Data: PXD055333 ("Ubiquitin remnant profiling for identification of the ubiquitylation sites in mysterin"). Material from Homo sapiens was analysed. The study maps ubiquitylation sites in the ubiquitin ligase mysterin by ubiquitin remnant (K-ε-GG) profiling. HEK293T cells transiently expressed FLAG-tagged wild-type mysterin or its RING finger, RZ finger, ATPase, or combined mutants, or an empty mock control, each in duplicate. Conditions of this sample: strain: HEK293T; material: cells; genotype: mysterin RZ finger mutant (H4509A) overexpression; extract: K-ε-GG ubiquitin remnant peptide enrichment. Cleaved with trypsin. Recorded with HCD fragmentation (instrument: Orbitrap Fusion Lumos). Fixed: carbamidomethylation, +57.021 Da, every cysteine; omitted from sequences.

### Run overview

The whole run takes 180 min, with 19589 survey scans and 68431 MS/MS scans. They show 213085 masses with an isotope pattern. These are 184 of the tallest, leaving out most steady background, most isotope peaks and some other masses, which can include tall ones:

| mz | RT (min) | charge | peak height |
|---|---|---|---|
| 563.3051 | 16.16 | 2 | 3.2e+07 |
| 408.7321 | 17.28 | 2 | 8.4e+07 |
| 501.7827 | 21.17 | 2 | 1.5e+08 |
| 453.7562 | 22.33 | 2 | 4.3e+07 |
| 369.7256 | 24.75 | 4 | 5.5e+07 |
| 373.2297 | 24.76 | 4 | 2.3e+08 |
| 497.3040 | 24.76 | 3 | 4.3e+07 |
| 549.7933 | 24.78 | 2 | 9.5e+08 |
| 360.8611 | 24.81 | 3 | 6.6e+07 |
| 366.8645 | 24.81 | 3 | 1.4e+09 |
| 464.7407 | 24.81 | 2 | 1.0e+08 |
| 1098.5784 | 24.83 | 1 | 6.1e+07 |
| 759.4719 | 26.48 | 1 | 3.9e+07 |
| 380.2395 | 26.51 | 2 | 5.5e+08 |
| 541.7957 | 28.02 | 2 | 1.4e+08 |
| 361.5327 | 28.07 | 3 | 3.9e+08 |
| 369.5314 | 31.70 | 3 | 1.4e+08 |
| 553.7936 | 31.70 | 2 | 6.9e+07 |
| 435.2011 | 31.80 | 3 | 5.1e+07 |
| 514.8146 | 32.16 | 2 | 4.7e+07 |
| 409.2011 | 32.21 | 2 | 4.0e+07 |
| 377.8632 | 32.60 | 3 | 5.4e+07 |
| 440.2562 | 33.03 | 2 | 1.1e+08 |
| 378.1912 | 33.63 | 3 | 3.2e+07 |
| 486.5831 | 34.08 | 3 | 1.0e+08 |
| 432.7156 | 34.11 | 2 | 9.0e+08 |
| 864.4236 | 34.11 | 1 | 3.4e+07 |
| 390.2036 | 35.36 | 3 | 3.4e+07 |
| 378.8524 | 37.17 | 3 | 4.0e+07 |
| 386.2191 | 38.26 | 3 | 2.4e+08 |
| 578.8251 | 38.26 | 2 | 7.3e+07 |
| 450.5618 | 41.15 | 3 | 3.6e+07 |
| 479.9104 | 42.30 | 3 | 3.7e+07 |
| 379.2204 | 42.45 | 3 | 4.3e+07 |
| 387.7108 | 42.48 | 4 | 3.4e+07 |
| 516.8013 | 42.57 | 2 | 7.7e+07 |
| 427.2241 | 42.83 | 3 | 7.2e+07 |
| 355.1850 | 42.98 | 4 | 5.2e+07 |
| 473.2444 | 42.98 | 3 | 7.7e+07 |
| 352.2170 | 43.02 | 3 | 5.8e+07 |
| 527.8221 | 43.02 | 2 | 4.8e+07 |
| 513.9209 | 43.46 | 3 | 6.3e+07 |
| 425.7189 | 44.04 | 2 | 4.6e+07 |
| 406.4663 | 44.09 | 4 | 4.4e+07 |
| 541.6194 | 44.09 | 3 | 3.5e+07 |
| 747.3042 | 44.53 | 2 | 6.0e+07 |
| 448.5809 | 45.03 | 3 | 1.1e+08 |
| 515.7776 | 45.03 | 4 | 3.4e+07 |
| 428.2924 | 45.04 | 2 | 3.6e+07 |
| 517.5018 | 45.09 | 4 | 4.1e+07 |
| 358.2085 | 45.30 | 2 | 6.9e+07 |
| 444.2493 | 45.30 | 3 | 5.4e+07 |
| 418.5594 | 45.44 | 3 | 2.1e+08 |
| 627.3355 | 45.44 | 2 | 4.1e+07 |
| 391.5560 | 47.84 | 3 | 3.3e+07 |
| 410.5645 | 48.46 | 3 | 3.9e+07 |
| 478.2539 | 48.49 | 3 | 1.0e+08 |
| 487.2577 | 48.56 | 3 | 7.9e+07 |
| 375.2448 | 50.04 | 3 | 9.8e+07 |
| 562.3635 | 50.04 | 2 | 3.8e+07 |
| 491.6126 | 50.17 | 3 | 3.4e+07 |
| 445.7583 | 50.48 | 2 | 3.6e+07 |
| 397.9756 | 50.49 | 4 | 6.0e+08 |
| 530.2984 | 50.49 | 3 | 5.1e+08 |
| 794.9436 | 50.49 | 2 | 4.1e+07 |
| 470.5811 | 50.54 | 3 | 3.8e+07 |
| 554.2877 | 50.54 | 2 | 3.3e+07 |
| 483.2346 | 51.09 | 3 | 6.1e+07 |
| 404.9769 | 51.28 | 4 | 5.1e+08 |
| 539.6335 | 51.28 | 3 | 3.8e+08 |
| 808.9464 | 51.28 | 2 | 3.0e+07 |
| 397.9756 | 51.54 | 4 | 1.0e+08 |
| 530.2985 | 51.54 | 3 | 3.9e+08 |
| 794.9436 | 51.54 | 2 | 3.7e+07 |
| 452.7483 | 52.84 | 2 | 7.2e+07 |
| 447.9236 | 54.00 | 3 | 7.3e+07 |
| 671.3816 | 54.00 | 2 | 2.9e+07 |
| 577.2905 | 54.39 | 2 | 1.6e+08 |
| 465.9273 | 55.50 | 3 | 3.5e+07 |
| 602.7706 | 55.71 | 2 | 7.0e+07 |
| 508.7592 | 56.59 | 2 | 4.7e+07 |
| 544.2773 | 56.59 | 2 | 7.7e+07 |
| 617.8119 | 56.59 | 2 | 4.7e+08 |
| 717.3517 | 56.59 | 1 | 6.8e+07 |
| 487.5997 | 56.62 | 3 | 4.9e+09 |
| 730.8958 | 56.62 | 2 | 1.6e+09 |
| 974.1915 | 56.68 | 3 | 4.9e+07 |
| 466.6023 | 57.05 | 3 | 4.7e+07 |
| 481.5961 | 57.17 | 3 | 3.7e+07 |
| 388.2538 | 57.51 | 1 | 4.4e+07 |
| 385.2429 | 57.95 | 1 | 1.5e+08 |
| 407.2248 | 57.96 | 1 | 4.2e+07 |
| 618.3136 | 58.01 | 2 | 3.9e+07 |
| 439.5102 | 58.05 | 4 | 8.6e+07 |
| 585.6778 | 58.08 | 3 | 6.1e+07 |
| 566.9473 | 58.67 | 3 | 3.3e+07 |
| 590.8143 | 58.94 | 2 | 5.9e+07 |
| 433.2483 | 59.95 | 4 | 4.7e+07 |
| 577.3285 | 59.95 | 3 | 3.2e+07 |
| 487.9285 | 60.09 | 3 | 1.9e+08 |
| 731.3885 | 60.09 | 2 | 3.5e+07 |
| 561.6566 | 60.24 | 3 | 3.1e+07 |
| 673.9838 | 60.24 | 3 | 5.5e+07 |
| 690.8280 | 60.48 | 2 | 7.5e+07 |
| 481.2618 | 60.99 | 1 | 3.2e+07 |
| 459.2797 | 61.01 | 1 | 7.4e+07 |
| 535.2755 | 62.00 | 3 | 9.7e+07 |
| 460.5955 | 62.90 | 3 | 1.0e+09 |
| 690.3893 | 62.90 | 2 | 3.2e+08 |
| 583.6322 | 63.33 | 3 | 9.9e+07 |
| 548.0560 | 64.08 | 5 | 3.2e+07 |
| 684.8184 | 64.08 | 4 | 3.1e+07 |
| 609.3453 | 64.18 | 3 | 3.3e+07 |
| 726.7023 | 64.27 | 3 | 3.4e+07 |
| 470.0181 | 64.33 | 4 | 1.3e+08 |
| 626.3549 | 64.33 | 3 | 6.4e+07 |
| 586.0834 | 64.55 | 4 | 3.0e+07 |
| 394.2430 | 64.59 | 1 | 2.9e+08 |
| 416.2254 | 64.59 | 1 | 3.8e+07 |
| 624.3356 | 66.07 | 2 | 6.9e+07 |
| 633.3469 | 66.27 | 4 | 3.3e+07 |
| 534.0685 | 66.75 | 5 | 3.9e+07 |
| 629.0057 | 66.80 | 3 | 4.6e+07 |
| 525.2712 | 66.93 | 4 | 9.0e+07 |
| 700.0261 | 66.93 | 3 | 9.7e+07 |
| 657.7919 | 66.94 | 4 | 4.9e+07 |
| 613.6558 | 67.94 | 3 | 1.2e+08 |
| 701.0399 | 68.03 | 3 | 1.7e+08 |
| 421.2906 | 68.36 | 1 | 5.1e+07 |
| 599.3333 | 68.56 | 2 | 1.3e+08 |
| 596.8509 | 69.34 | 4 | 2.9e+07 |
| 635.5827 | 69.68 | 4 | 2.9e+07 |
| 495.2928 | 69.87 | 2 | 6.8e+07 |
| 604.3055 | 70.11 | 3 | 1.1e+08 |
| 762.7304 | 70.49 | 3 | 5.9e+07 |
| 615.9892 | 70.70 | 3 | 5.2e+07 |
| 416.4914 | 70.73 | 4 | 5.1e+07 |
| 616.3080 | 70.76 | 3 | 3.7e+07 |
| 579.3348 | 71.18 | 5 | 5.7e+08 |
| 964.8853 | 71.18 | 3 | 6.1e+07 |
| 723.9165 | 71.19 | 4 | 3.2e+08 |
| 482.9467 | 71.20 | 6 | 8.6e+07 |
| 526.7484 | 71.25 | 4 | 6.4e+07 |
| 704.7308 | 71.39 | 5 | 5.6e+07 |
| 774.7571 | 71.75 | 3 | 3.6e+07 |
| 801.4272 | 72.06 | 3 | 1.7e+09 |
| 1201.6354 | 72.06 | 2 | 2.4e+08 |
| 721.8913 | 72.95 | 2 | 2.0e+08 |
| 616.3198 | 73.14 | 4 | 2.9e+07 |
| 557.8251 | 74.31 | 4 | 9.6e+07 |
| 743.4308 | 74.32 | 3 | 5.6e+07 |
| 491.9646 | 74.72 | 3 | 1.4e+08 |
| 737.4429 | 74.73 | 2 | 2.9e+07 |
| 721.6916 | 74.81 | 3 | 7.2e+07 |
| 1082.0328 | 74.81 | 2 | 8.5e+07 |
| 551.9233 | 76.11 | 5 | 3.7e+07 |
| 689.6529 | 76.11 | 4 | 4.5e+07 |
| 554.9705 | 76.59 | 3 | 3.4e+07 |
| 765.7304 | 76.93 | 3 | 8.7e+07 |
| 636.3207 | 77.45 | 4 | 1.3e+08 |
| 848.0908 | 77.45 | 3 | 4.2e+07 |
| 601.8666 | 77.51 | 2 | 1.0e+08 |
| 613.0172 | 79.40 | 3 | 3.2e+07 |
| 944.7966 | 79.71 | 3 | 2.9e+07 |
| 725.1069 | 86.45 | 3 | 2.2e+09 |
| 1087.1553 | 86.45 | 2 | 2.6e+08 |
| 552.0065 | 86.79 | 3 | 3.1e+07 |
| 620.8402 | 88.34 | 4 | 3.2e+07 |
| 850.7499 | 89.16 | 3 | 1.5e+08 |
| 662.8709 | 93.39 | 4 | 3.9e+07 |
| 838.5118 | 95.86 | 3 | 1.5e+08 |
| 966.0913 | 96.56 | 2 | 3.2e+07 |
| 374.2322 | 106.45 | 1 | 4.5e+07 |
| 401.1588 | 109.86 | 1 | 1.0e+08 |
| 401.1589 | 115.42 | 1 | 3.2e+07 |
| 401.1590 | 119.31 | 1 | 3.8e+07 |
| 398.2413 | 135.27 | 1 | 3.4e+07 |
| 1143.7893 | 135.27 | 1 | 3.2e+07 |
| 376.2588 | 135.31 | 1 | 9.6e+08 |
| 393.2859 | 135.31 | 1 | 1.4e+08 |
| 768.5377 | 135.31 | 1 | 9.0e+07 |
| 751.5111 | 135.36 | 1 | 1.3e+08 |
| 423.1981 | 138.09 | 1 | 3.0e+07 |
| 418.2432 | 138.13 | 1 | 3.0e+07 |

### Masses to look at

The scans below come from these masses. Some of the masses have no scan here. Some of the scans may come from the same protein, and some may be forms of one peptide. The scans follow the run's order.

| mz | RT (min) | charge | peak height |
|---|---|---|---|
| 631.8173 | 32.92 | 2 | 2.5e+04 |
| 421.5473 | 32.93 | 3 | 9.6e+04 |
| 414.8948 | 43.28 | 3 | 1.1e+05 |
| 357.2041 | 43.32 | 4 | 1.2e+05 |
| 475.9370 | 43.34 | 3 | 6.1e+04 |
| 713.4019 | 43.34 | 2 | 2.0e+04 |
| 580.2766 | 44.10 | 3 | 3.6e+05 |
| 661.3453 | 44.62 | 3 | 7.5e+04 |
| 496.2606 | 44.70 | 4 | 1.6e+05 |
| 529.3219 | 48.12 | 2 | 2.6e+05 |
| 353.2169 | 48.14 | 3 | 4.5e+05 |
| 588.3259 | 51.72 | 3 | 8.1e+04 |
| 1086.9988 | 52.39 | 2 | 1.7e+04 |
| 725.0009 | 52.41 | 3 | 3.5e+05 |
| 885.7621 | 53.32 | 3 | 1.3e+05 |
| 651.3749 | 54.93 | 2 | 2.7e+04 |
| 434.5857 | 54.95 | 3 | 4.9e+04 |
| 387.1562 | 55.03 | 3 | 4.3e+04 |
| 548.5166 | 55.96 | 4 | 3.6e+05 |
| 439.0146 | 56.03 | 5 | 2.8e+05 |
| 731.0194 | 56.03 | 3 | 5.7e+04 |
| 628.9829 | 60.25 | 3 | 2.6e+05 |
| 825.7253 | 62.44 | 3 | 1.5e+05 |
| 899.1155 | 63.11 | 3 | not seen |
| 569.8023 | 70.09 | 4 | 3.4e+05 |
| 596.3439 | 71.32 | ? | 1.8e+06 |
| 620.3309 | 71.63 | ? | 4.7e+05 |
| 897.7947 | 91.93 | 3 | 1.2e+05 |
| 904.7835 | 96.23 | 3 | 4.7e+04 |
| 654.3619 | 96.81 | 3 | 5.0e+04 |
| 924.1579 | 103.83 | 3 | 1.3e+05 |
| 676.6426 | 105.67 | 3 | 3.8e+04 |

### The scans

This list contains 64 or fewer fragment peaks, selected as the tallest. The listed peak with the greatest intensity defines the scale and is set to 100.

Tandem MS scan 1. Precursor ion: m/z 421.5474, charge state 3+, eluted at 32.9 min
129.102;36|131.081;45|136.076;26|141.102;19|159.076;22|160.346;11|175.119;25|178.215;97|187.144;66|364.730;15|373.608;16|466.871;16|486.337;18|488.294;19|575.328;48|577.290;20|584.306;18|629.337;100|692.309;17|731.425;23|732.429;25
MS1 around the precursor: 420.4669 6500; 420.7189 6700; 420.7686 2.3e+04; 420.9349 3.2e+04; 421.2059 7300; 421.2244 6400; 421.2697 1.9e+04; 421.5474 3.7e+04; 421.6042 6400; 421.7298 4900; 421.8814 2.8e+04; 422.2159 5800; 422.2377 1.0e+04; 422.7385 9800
Annotated peaks: {"131.08": "a2", "159.08": "b2", "175.12": "y1", "488.29": "y3", "575.33": "y4", "731.43": "y6"}
Suggested sequence: SANQMGVSAK[+114.0429]R
Confidence: very high
Protein: Mediator of RNA polymerase II transcription subunit 27 (MED27, Q6P2C8)

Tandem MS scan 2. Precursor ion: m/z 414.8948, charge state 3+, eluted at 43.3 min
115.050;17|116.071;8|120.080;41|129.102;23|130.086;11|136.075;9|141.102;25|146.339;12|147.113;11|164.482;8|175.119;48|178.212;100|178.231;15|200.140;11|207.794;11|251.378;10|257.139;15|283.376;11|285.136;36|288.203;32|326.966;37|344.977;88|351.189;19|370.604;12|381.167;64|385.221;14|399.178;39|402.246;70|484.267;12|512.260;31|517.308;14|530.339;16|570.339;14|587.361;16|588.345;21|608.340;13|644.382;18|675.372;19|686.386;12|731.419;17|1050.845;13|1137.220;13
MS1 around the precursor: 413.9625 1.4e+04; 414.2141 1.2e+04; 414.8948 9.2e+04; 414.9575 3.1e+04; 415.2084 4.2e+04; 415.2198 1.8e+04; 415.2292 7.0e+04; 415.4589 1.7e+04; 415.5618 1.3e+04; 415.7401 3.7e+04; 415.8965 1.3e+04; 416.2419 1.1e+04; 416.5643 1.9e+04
Annotated peaks: {"120.08": "imm. F", "175.12": "y1", "257.14": "a2", "285.14": "b2", "288.20": "y2", "381.17": "b3-H2O", "385.22": "y3-NH3", "399.18": "b3", "402.25": "y3", "484.27": "a4", "512.26": "b4", "644.38": "y4", "731.42": "y5"}
Suggested sequence: HFNISK[+114.0429]NLR
Confidence: very high
Protein: Origin recognition complex subunit 4 (ORC4, O43929)

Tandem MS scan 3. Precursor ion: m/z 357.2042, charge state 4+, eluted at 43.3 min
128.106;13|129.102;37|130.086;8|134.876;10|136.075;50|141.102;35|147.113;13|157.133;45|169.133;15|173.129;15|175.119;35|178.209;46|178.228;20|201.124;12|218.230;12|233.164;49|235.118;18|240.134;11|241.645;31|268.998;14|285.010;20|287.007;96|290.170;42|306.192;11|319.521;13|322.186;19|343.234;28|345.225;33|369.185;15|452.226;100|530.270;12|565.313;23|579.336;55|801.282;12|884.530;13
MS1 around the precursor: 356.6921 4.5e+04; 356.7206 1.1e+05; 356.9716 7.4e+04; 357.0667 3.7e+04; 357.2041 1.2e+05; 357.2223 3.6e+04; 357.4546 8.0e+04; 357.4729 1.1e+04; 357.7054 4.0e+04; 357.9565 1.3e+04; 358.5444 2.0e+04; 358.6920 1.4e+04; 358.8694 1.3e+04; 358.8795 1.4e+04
Annotated peaks: {"136.08": "imm. Y", "173.13": "a2", "175.12": "y1", "201.12": "b2", "241.65": "y4²⁺", "290.17": "y5²⁺", "345.23": "y3", "579.34": "y5"}
Suggested sequence: VTK[+114.0429]QYLPHVAR
Confidence: very high
Protein: Surfeit locus protein 4 (SURF4, O15260)

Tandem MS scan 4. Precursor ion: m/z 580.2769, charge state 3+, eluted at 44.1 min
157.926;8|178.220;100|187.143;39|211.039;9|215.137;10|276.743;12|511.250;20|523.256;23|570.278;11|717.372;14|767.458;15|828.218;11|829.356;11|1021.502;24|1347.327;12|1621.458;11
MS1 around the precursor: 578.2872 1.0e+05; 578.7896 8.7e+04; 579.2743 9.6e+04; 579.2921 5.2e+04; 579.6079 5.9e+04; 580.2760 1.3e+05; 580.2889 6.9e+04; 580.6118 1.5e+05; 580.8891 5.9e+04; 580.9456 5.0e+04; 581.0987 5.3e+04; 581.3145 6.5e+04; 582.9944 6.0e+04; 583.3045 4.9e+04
Annotated peaks: {"187.14": "a2", "215.14": "b2", "511.25": "y8²⁺", "1021.50": "y8"}
Suggested sequence: TLDTGETPSETK[+114.0429]MSK
Confidence: low
Alternatives: TLDTGETPSETKMSK[+114.0429] [very low]
Protein: CCR4-NOT transcription complex subunit 11 (CNOT11, Q9UKZ1), if the peptide is right

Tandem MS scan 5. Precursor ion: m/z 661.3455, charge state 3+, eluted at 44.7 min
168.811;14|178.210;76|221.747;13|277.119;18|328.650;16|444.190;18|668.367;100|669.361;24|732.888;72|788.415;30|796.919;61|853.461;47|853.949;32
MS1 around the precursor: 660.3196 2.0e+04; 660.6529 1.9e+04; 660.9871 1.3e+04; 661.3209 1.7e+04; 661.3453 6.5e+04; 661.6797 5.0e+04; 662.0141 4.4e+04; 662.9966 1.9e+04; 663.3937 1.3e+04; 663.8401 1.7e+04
Annotated peaks: {"277.12": "b2", "668.37": "y11²⁺", "732.89": "y12²⁺", "796.92": "y13²⁺", "853.46": "y14²⁺"}
Suggested sequence: EFIQEPAK[+114.0429]NRPGPQTR
Confidence: high
Protein: Protein arginine N-methyltransferase 5 (PRMT5, O14744)

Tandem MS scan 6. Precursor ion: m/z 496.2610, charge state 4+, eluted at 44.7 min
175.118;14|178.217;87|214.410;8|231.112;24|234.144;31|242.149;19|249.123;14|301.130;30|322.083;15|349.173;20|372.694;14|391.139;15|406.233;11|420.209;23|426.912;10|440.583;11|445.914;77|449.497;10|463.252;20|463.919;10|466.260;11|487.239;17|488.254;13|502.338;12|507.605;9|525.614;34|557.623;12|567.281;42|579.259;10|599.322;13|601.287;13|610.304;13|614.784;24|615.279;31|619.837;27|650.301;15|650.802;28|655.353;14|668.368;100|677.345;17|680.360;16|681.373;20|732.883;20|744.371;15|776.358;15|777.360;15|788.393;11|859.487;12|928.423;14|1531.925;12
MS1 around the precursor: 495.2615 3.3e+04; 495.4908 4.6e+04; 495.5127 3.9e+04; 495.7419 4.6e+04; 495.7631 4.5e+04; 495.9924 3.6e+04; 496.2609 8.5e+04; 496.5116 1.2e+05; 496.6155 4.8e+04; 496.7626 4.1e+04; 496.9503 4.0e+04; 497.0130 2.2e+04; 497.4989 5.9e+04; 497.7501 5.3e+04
Annotated peaks: {"175.12": "y1", "249.12": "a2", "406.23": "y7²⁺", "445.91": "y11³⁺", "463.25": "y8²⁺", "619.84": "y10²⁺", "655.35": "y6", "668.37": "y11²⁺", "732.88": "y12²⁺", "788.39": "y13-NH3²⁺"}
Suggested sequence: EFIQEPAK[+114.0429]NRPGPQTR
Confidence: high
Protein: Protein arginine N-methyltransferase 5 (PRMT5, O14744)

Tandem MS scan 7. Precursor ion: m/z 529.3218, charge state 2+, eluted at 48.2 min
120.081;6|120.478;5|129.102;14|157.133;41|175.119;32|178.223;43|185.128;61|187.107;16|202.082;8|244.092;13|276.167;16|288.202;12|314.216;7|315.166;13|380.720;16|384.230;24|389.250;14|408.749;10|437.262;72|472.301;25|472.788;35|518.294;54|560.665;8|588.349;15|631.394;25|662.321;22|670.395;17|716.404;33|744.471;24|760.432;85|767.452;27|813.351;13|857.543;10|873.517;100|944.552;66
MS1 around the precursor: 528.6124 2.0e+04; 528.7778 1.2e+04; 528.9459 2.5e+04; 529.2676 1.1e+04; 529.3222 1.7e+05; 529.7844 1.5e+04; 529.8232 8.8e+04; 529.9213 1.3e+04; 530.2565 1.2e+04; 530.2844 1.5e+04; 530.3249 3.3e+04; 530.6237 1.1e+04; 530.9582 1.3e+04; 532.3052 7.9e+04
Annotated peaks: {"157.13": "a2", "175.12": "y1", "185.13": "b2", "276.17": "y2", "380.72": "y5²⁺", "389.25": "y3", "437.26": "y6²⁺", "518.29": "y4", "760.43": "y5", "873.52": "y6", "944.55": "y7"}
Suggested sequence: IALK[+114.0429]EITR
Confidence: very high
Protein: Origin recognition complex subunit 4 (ORC4, O43929)

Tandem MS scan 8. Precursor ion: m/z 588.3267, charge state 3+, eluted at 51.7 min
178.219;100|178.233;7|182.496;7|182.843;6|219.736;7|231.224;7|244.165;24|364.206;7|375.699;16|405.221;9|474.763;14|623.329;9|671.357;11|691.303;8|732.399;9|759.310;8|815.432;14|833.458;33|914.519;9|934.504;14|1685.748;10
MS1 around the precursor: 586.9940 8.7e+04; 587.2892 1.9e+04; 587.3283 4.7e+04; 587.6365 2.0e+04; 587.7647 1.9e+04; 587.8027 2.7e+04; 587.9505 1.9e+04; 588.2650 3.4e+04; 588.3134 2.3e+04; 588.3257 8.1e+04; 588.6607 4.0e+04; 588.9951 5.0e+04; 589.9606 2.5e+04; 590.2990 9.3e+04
Annotated peaks: {"244.17": "y2", "375.70": "b6²⁺", "474.76": "b8²⁺", "815.43": "y7", "914.52": "y8"}
Suggested sequence: KIQDHQVVINCAIPK
Confidence: high
Protein: Protein enabled homolog (ENAH, Q8N8S7)

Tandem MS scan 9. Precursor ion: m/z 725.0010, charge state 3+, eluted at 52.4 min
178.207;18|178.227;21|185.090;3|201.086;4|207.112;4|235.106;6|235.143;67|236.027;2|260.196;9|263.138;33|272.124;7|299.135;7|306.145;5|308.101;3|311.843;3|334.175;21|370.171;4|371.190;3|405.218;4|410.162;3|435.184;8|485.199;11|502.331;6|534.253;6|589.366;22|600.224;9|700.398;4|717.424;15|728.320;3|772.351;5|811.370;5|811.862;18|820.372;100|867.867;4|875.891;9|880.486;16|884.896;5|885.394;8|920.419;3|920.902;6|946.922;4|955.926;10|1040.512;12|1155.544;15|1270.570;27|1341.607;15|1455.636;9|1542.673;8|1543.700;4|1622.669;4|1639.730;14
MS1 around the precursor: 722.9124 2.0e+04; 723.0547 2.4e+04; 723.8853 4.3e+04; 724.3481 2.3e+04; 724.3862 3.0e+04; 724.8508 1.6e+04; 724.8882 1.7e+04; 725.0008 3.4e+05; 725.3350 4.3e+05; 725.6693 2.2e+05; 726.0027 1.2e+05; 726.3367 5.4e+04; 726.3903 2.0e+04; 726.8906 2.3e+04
Annotated peaks: {"185.09": "PS internal", "201.09": "AE internal", "207.11": "YA-CO internal", "235.11": "YA internal", "235.14": "a2", "260.20": "y2", "263.14": "b2", "272.12": "AAE internal", "299.14": "PSN internal", "306.15": "YAA internal", "334.18": "b3", "370.17": "PSNA internal", "405.22": "b4", "435.18": "YAAE internal", "485.20": "PSNAD internal", "502.33": "y3", "534.25": "b5", "589.37": "y4", "600.22": "PSNADD internal", "700.40": "y5-NH3", "717.42": "y5", "728.32": "y11²⁺", "811.37": "y13-H2O²⁺", "811.86": "y13-NH3²⁺", "820.37": "y13²⁺", "875.89": "y14-H2O²⁺", "880.49": "y6", "884.90": "y14²⁺", "885.39": "y14²⁺ isotope", "920.42": "y15²⁺", "946.92": "y16-H2O²⁺", "955.93": "y16²⁺", "1040.51": "y7", "1155.54": "y8", "1270.57": "y9", "1341.61": "y10", "1455.64": "y11", "1542.67": "y12", "1639.73": "y13"}
Suggested sequence: VYAAEPSNADDCYQSK[+114.0429]LK
Confidence: very high
Protein: Serine racemase (SRR, Q9GZT4)

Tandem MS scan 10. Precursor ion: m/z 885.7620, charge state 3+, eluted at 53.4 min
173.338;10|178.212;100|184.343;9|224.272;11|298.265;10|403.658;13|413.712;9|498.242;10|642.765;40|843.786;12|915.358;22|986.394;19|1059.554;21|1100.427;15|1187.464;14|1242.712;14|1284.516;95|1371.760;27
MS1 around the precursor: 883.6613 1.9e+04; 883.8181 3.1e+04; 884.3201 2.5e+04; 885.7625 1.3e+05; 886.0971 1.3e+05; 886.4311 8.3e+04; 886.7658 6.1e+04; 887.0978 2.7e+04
Annotated peaks: {"642.77": "y11²⁺", "915.36": "y7", "986.39": "y8", "1100.43": "y9", "1187.46": "y10", "1242.71": "b11", "1284.52": "y11", "1371.76": "b12"}
Suggested sequence: ALK[+114.0429]PSVKVYAAEPSNADDCYQSK
Confidence: low
Alternatives: ALKPSVK[+114.0429]VYAAEPSNADDCYQSK [low]
Protein: Serine racemase (SRR, Q9GZT4)

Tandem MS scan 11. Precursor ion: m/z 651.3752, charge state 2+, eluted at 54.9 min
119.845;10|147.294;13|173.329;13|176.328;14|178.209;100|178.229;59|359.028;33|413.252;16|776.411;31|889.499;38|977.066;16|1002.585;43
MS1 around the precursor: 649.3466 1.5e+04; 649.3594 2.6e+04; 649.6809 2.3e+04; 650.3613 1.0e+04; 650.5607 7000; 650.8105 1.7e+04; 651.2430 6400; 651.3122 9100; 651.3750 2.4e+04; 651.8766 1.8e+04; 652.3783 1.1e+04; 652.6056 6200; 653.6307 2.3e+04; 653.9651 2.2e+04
Annotated peaks: {"413.25": "b3", "776.41": "y7", "889.50": "y8", "1002.59": "y9"}
Suggested sequence: GK[+114.0429]LIDIVSSQK
Confidence: high
Protein: Serine/threonine-protein kinase Chk1 (CHEK1, O14757)

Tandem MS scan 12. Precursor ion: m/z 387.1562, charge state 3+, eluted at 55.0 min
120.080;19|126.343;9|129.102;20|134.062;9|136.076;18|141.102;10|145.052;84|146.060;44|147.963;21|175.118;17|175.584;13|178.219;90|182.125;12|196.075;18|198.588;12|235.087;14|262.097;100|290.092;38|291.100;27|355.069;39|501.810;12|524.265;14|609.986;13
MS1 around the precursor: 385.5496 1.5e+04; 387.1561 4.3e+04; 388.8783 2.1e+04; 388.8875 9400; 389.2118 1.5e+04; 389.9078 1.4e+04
Annotated peaks: no ion series assigned
Suggested sequence: no reliable match

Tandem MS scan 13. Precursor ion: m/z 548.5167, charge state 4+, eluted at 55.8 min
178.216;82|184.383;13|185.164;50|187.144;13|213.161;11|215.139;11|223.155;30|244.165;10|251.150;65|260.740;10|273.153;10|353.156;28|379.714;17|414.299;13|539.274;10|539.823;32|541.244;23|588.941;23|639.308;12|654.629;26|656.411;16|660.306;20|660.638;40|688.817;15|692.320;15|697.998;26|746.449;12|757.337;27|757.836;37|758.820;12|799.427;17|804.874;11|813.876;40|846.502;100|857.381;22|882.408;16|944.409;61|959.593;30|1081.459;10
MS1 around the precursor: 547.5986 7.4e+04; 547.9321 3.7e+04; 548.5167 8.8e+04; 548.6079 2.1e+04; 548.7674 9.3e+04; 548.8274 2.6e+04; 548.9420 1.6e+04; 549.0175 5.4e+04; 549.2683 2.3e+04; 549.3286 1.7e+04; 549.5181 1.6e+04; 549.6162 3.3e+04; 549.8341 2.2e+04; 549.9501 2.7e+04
Annotated peaks: {"185.16": "a2", "213.16": "b2", "353.16": "TNH internal", "541.24": "y8²⁺", "639.31": "y4", "660.31": "y16³⁺", "660.64": "y16³⁺ isotope", "688.82": "y11²⁺", "698.00": "y17³⁺", "757.34": "y12²⁺", "757.84": "y12²⁺ isotope", "804.87": "y13-H2O²⁺", "813.88": "y13²⁺", "857.38": "y6", "882.41": "y14²⁺", "944.41": "y7", "1081.46": "y8"}
Suggested sequence: VLTNHIHTGHHSSMFWMR
Confidence: very high
Protein: Protein arginine N-methyltransferase 5 (PRMT5, O14744)

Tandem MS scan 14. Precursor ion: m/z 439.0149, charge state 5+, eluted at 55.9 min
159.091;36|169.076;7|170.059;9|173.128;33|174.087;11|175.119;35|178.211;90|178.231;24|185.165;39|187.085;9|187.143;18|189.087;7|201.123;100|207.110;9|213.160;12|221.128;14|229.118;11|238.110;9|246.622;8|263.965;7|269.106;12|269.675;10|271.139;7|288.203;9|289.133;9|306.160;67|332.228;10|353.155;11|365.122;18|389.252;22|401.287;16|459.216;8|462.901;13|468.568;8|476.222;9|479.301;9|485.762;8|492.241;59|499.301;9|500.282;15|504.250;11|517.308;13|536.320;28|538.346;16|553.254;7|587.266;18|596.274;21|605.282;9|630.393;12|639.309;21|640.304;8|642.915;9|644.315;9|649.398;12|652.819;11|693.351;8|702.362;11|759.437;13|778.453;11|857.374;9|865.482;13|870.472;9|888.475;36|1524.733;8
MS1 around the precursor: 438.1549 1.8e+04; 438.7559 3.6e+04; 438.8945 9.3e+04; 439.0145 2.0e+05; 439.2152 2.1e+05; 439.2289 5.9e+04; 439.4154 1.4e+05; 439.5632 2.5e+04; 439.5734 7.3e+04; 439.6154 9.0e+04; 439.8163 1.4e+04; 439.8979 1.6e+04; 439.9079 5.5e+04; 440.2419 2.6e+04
The same neutral mass as scan 13, in a different charge state and at about the same time. Recurring here: scan 13's b2, y4 and y6.
Annotated peaks: {"159.09": "imm. W", "175.12": "y1", "185.17": "a2", "213.16": "b2", "238.11": "y3-NH3²⁺", "246.62": "y3²⁺", "289.13": "y2-NH3", "306.16": "y2", "353.16": "TNH internal", "492.24": "y3", "639.31": "y4", "702.36": "b13-H2O²⁺", "857.37": "y6"}
Suggested sequence: VLTNHIHTGHHSSMFWMR
Confidence: high
Protein: Protein arginine N-methyltransferase 5 (PRMT5, O14744)

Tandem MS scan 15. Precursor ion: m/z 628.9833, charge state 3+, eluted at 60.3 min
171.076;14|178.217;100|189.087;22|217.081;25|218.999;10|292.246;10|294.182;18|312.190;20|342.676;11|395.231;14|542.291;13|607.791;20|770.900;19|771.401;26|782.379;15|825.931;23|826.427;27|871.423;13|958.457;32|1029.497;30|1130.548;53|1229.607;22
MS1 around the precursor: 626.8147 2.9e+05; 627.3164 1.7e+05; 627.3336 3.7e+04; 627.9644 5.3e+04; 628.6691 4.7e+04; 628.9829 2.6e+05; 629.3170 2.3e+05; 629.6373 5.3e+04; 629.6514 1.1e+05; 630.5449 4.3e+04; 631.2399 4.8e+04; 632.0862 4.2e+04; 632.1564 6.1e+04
Annotated peaks: {"189.09": "a2", "217.08": "b2", "294.18": "y2", "312.19": "PTL internal", "770.90": "y13²⁺", "771.40": "y13²⁺ isotope", "825.93": "y14-H2O²⁺", "826.43": "y14-NH3²⁺", "871.42": "y6", "958.46": "y7", "1029.50": "y8", "1130.55": "y9", "1229.61": "y10"}
Suggested sequence: SEQPTLVTASK[+114.0429]DGYFK
Confidence: very high
Protein: WD repeat-containing protein 75 (WDR75, Q8IWA0)

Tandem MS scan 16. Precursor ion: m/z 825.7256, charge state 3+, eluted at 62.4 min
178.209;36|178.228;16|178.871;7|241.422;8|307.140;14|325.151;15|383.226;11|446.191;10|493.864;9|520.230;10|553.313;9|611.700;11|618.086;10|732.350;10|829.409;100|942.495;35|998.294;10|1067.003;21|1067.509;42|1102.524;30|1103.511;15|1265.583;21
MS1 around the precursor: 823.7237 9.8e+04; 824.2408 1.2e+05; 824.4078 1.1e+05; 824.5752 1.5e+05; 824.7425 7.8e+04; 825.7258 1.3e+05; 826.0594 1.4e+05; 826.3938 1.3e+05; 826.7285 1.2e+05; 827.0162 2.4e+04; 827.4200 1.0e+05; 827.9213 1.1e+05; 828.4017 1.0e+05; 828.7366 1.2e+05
Annotated peaks: {"325.15": "b4-H2O", "732.35": "y6", "829.41": "y7", "942.50": "y8", "1067.00": "y17²⁺", "1067.51": "y17²⁺ isotope", "1102.52": "y9", "1265.58": "y10"}
Suggested sequence: GPSTPNVK[+114.0429]NSNYCLPSYTAYK
Confidence: high
Protein: a variant or close relative of Ubiquitin carboxyl-terminal hydrolase 15 (USP15, Q9Y4E8)

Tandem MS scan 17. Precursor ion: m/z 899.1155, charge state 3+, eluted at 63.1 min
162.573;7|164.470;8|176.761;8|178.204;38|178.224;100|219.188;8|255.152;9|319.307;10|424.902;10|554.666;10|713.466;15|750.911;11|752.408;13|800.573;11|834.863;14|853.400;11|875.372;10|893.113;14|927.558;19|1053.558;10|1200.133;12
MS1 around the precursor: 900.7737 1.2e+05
Annotated peaks: no ion series assigned
Suggested sequence: not identified

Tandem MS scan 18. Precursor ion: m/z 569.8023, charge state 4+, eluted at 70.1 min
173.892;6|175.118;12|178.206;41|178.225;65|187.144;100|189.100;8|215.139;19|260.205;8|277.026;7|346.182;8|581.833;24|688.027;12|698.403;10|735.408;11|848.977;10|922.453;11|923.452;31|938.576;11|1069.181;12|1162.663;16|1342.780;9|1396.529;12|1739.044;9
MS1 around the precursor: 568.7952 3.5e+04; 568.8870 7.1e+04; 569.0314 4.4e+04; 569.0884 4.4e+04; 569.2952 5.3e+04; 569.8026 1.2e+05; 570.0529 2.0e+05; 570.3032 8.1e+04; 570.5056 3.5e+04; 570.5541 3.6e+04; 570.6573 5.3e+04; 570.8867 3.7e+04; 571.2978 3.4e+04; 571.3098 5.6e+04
Annotated peaks: no ion series assigned
Suggested sequence: no confident match

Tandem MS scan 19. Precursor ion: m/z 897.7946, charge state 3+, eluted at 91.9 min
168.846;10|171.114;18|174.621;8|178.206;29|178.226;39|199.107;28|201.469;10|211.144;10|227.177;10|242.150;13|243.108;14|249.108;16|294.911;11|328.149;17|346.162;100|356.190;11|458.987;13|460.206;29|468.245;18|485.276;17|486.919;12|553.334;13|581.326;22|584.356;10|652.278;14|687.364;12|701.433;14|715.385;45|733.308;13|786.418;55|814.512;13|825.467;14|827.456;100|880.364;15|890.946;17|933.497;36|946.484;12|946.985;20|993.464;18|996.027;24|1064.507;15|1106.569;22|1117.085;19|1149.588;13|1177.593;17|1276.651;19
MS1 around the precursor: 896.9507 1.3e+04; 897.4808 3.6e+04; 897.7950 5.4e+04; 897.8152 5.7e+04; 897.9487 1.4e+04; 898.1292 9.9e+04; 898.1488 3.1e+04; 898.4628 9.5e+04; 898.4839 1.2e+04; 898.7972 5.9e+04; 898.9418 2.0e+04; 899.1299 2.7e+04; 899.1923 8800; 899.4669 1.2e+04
Annotated peaks: {"249.11": "y2", "328.15": "y3-H2O", "346.16": "y3", "460.21": "y4", "468.25": "b4-NH3", "485.28": "b4", "715.39": "b6", "786.42": "b7", "946.48": "b15²⁺", "946.99": "b15²⁺ isotope", "996.03": "b16²⁺"}
Suggested sequence: KNEIMVAPDK[+114.0429]DYFLIVIQNPTE
Confidence: high
Protein: Dynein light chain roadblock-type 1 (DYNLRB1, Q9NP97)

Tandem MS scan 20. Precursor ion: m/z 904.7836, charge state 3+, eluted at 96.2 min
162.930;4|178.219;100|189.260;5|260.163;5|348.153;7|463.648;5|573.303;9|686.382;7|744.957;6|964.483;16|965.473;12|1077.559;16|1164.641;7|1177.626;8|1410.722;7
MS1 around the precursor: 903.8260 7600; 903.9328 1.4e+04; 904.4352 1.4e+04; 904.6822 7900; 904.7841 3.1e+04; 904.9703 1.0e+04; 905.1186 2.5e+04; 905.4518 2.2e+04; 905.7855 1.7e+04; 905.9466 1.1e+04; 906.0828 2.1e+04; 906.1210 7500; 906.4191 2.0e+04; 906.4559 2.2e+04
Annotated peaks: {"573.30": "y5", "686.38": "y6", "964.48": "y8", "1077.56": "y9", "1410.72": "y12"}
Suggested sequence: SSSQEVEAK[+114.0429]ELSFVLDYINQSPK
Confidence: low
Protein: WD repeat-containing protein 75 (WDR75, Q8IWA0), if the peptide is right

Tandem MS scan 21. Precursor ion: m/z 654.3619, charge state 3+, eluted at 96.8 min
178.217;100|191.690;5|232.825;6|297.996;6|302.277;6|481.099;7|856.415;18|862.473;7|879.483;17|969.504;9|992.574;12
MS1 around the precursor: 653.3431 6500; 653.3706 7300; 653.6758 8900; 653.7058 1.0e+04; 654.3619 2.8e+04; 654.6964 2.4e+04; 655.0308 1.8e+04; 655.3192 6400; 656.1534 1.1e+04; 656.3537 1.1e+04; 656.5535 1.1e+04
Annotated peaks: {"856.42": "b7", "862.47": "y8-NH3", "879.48": "y8", "969.50": "b8", "992.57": "y9"}
Suggested sequence: DIK[+114.0429]GDNVLINTFSGLLK
Confidence: low
Protein: Mitogen-activated protein kinase kinase kinase 6 (MAP3K6, O95382), if the peptide is right

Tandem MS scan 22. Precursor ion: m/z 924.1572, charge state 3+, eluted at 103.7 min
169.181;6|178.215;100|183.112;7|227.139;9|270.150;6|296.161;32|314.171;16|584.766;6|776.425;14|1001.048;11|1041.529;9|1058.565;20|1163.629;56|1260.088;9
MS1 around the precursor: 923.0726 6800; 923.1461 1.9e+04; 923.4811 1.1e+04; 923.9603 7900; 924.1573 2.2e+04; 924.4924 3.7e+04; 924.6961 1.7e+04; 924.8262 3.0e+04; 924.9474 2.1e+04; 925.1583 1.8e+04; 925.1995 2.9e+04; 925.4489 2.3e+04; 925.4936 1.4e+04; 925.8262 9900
Annotated peaks: no ion series assigned
Suggested sequence: unassigned

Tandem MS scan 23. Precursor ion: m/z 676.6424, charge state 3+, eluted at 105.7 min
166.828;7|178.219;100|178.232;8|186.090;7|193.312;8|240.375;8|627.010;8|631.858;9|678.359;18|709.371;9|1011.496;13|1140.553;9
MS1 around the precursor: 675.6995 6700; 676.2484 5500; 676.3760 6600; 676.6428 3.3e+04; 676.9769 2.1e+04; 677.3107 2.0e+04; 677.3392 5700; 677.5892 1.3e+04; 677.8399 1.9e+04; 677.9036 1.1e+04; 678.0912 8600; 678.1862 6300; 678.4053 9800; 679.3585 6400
Annotated peaks: {"186.09": "b2", "678.36": "y5", "1011.50": "y8", "1140.55": "y9"}
Suggested sequence: GQNDLMGTAEDFADQFLR
Confidence: low
Protein: Surfeit locus protein 4 (SURF4, O15260), if the peptide is right

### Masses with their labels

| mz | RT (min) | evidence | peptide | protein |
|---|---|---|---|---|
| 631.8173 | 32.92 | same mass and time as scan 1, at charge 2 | SANQMGVSAK[+114.0429]R | MED27 |
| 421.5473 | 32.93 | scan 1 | SANQMGVSAK[+114.0429]R | MED27 |
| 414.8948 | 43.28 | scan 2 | HFNISK[+114.0429]NLR | ORC4 |
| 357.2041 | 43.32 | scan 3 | VTK[+114.0429]QYLPHVAR | SURF4 |
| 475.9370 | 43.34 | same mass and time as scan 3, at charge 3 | VTK[+114.0429]QYLPHVAR | SURF4 |
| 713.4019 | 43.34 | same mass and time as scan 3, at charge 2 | VTK[+114.0429]QYLPHVAR | SURF4 |
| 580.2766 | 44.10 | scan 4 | TLDTGETPSETK[+114.0429]MSK (uncertain) | CNOT11, if the peptide is right |
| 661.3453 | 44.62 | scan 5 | EFIQEPAK[+114.0429]NRPGPQTR | PRMT5 |
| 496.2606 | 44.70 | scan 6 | EFIQEPAK[+114.0429]NRPGPQTR | PRMT5 |
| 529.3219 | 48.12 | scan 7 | IALK[+114.0429]EITR | ORC4 |
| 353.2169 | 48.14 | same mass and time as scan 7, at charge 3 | IALK[+114.0429]EITR | ORC4 |
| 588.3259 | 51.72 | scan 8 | KIQDHQVVINCAIPK | ENAH |
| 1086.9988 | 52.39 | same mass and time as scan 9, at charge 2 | VYAAEPSNADDCYQSK[+114.0429]LK | SRR |
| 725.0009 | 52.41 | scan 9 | VYAAEPSNADDCYQSK[+114.0429]LK | SRR |
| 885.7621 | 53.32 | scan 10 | ALK[+114.0429]PSVKVYAAEPSNADDCYQSK (site uncertain) | SRR |
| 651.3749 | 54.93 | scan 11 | GK[+114.0429]LIDIVSSQK | CHEK1 |
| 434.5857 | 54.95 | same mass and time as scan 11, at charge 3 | GK[+114.0429]LIDIVSSQK | CHEK1 |
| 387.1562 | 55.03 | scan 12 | unlabelled | - |
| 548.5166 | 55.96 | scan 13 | VLTNHIHTGHHSSMFWMR | PRMT5 |
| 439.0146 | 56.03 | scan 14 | VLTNHIHTGHHSSMFWMR | PRMT5 |
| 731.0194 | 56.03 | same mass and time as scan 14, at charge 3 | VLTNHIHTGHHSSMFWMR | PRMT5 |
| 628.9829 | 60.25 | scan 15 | SEQPTLVTASK[+114.0429]DGYFK | WDR75 |
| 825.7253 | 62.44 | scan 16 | GPSTPNVK[+114.0429]NSNYCLPSYTAYK | a variant or close relative of USP15 |
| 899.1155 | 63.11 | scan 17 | unlabelled | - |
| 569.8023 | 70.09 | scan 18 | unlabelled | - |
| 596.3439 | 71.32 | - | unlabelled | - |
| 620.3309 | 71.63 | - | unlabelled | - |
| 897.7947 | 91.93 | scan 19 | KNEIMVAPDK[+114.0429]DYFLIVIQNPTE | DYNLRB1 |
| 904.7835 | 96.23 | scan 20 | SSSQEVEAK[+114.0429]ELSFVLDYINQSPK (uncertain) | WDR75, if the peptide is right |
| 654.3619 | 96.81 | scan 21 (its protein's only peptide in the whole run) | DIK[+114.0429]GDNVLINTFSGLLK (uncertain) | MAP3K6, if the peptide is right (rests on one peptide) |
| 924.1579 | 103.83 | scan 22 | unlabelled | - |
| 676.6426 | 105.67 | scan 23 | GQNDLMGTAEDFADQFLR (uncertain) | SURF4, if the peptide is right |

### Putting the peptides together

- Scans 2 and 7: 2 peptides of Origin recognition complex subunit 4 (ORC4, O43929). These scans cover residues 109-116 and 269-277 of its 436 residues.
- Scans 5, 6, 13 and 14: 2 peptides of Protein arginine N-methyltransferase 5 (PRMT5, O14744). These scans cover residues 53-68 and 137-154 of its 637 residues.
- Scans 9 and 10: 2 peptides of Serine racemase (SRR, Q9GZT4). These scans cover residues 199-223 of its 340 residues.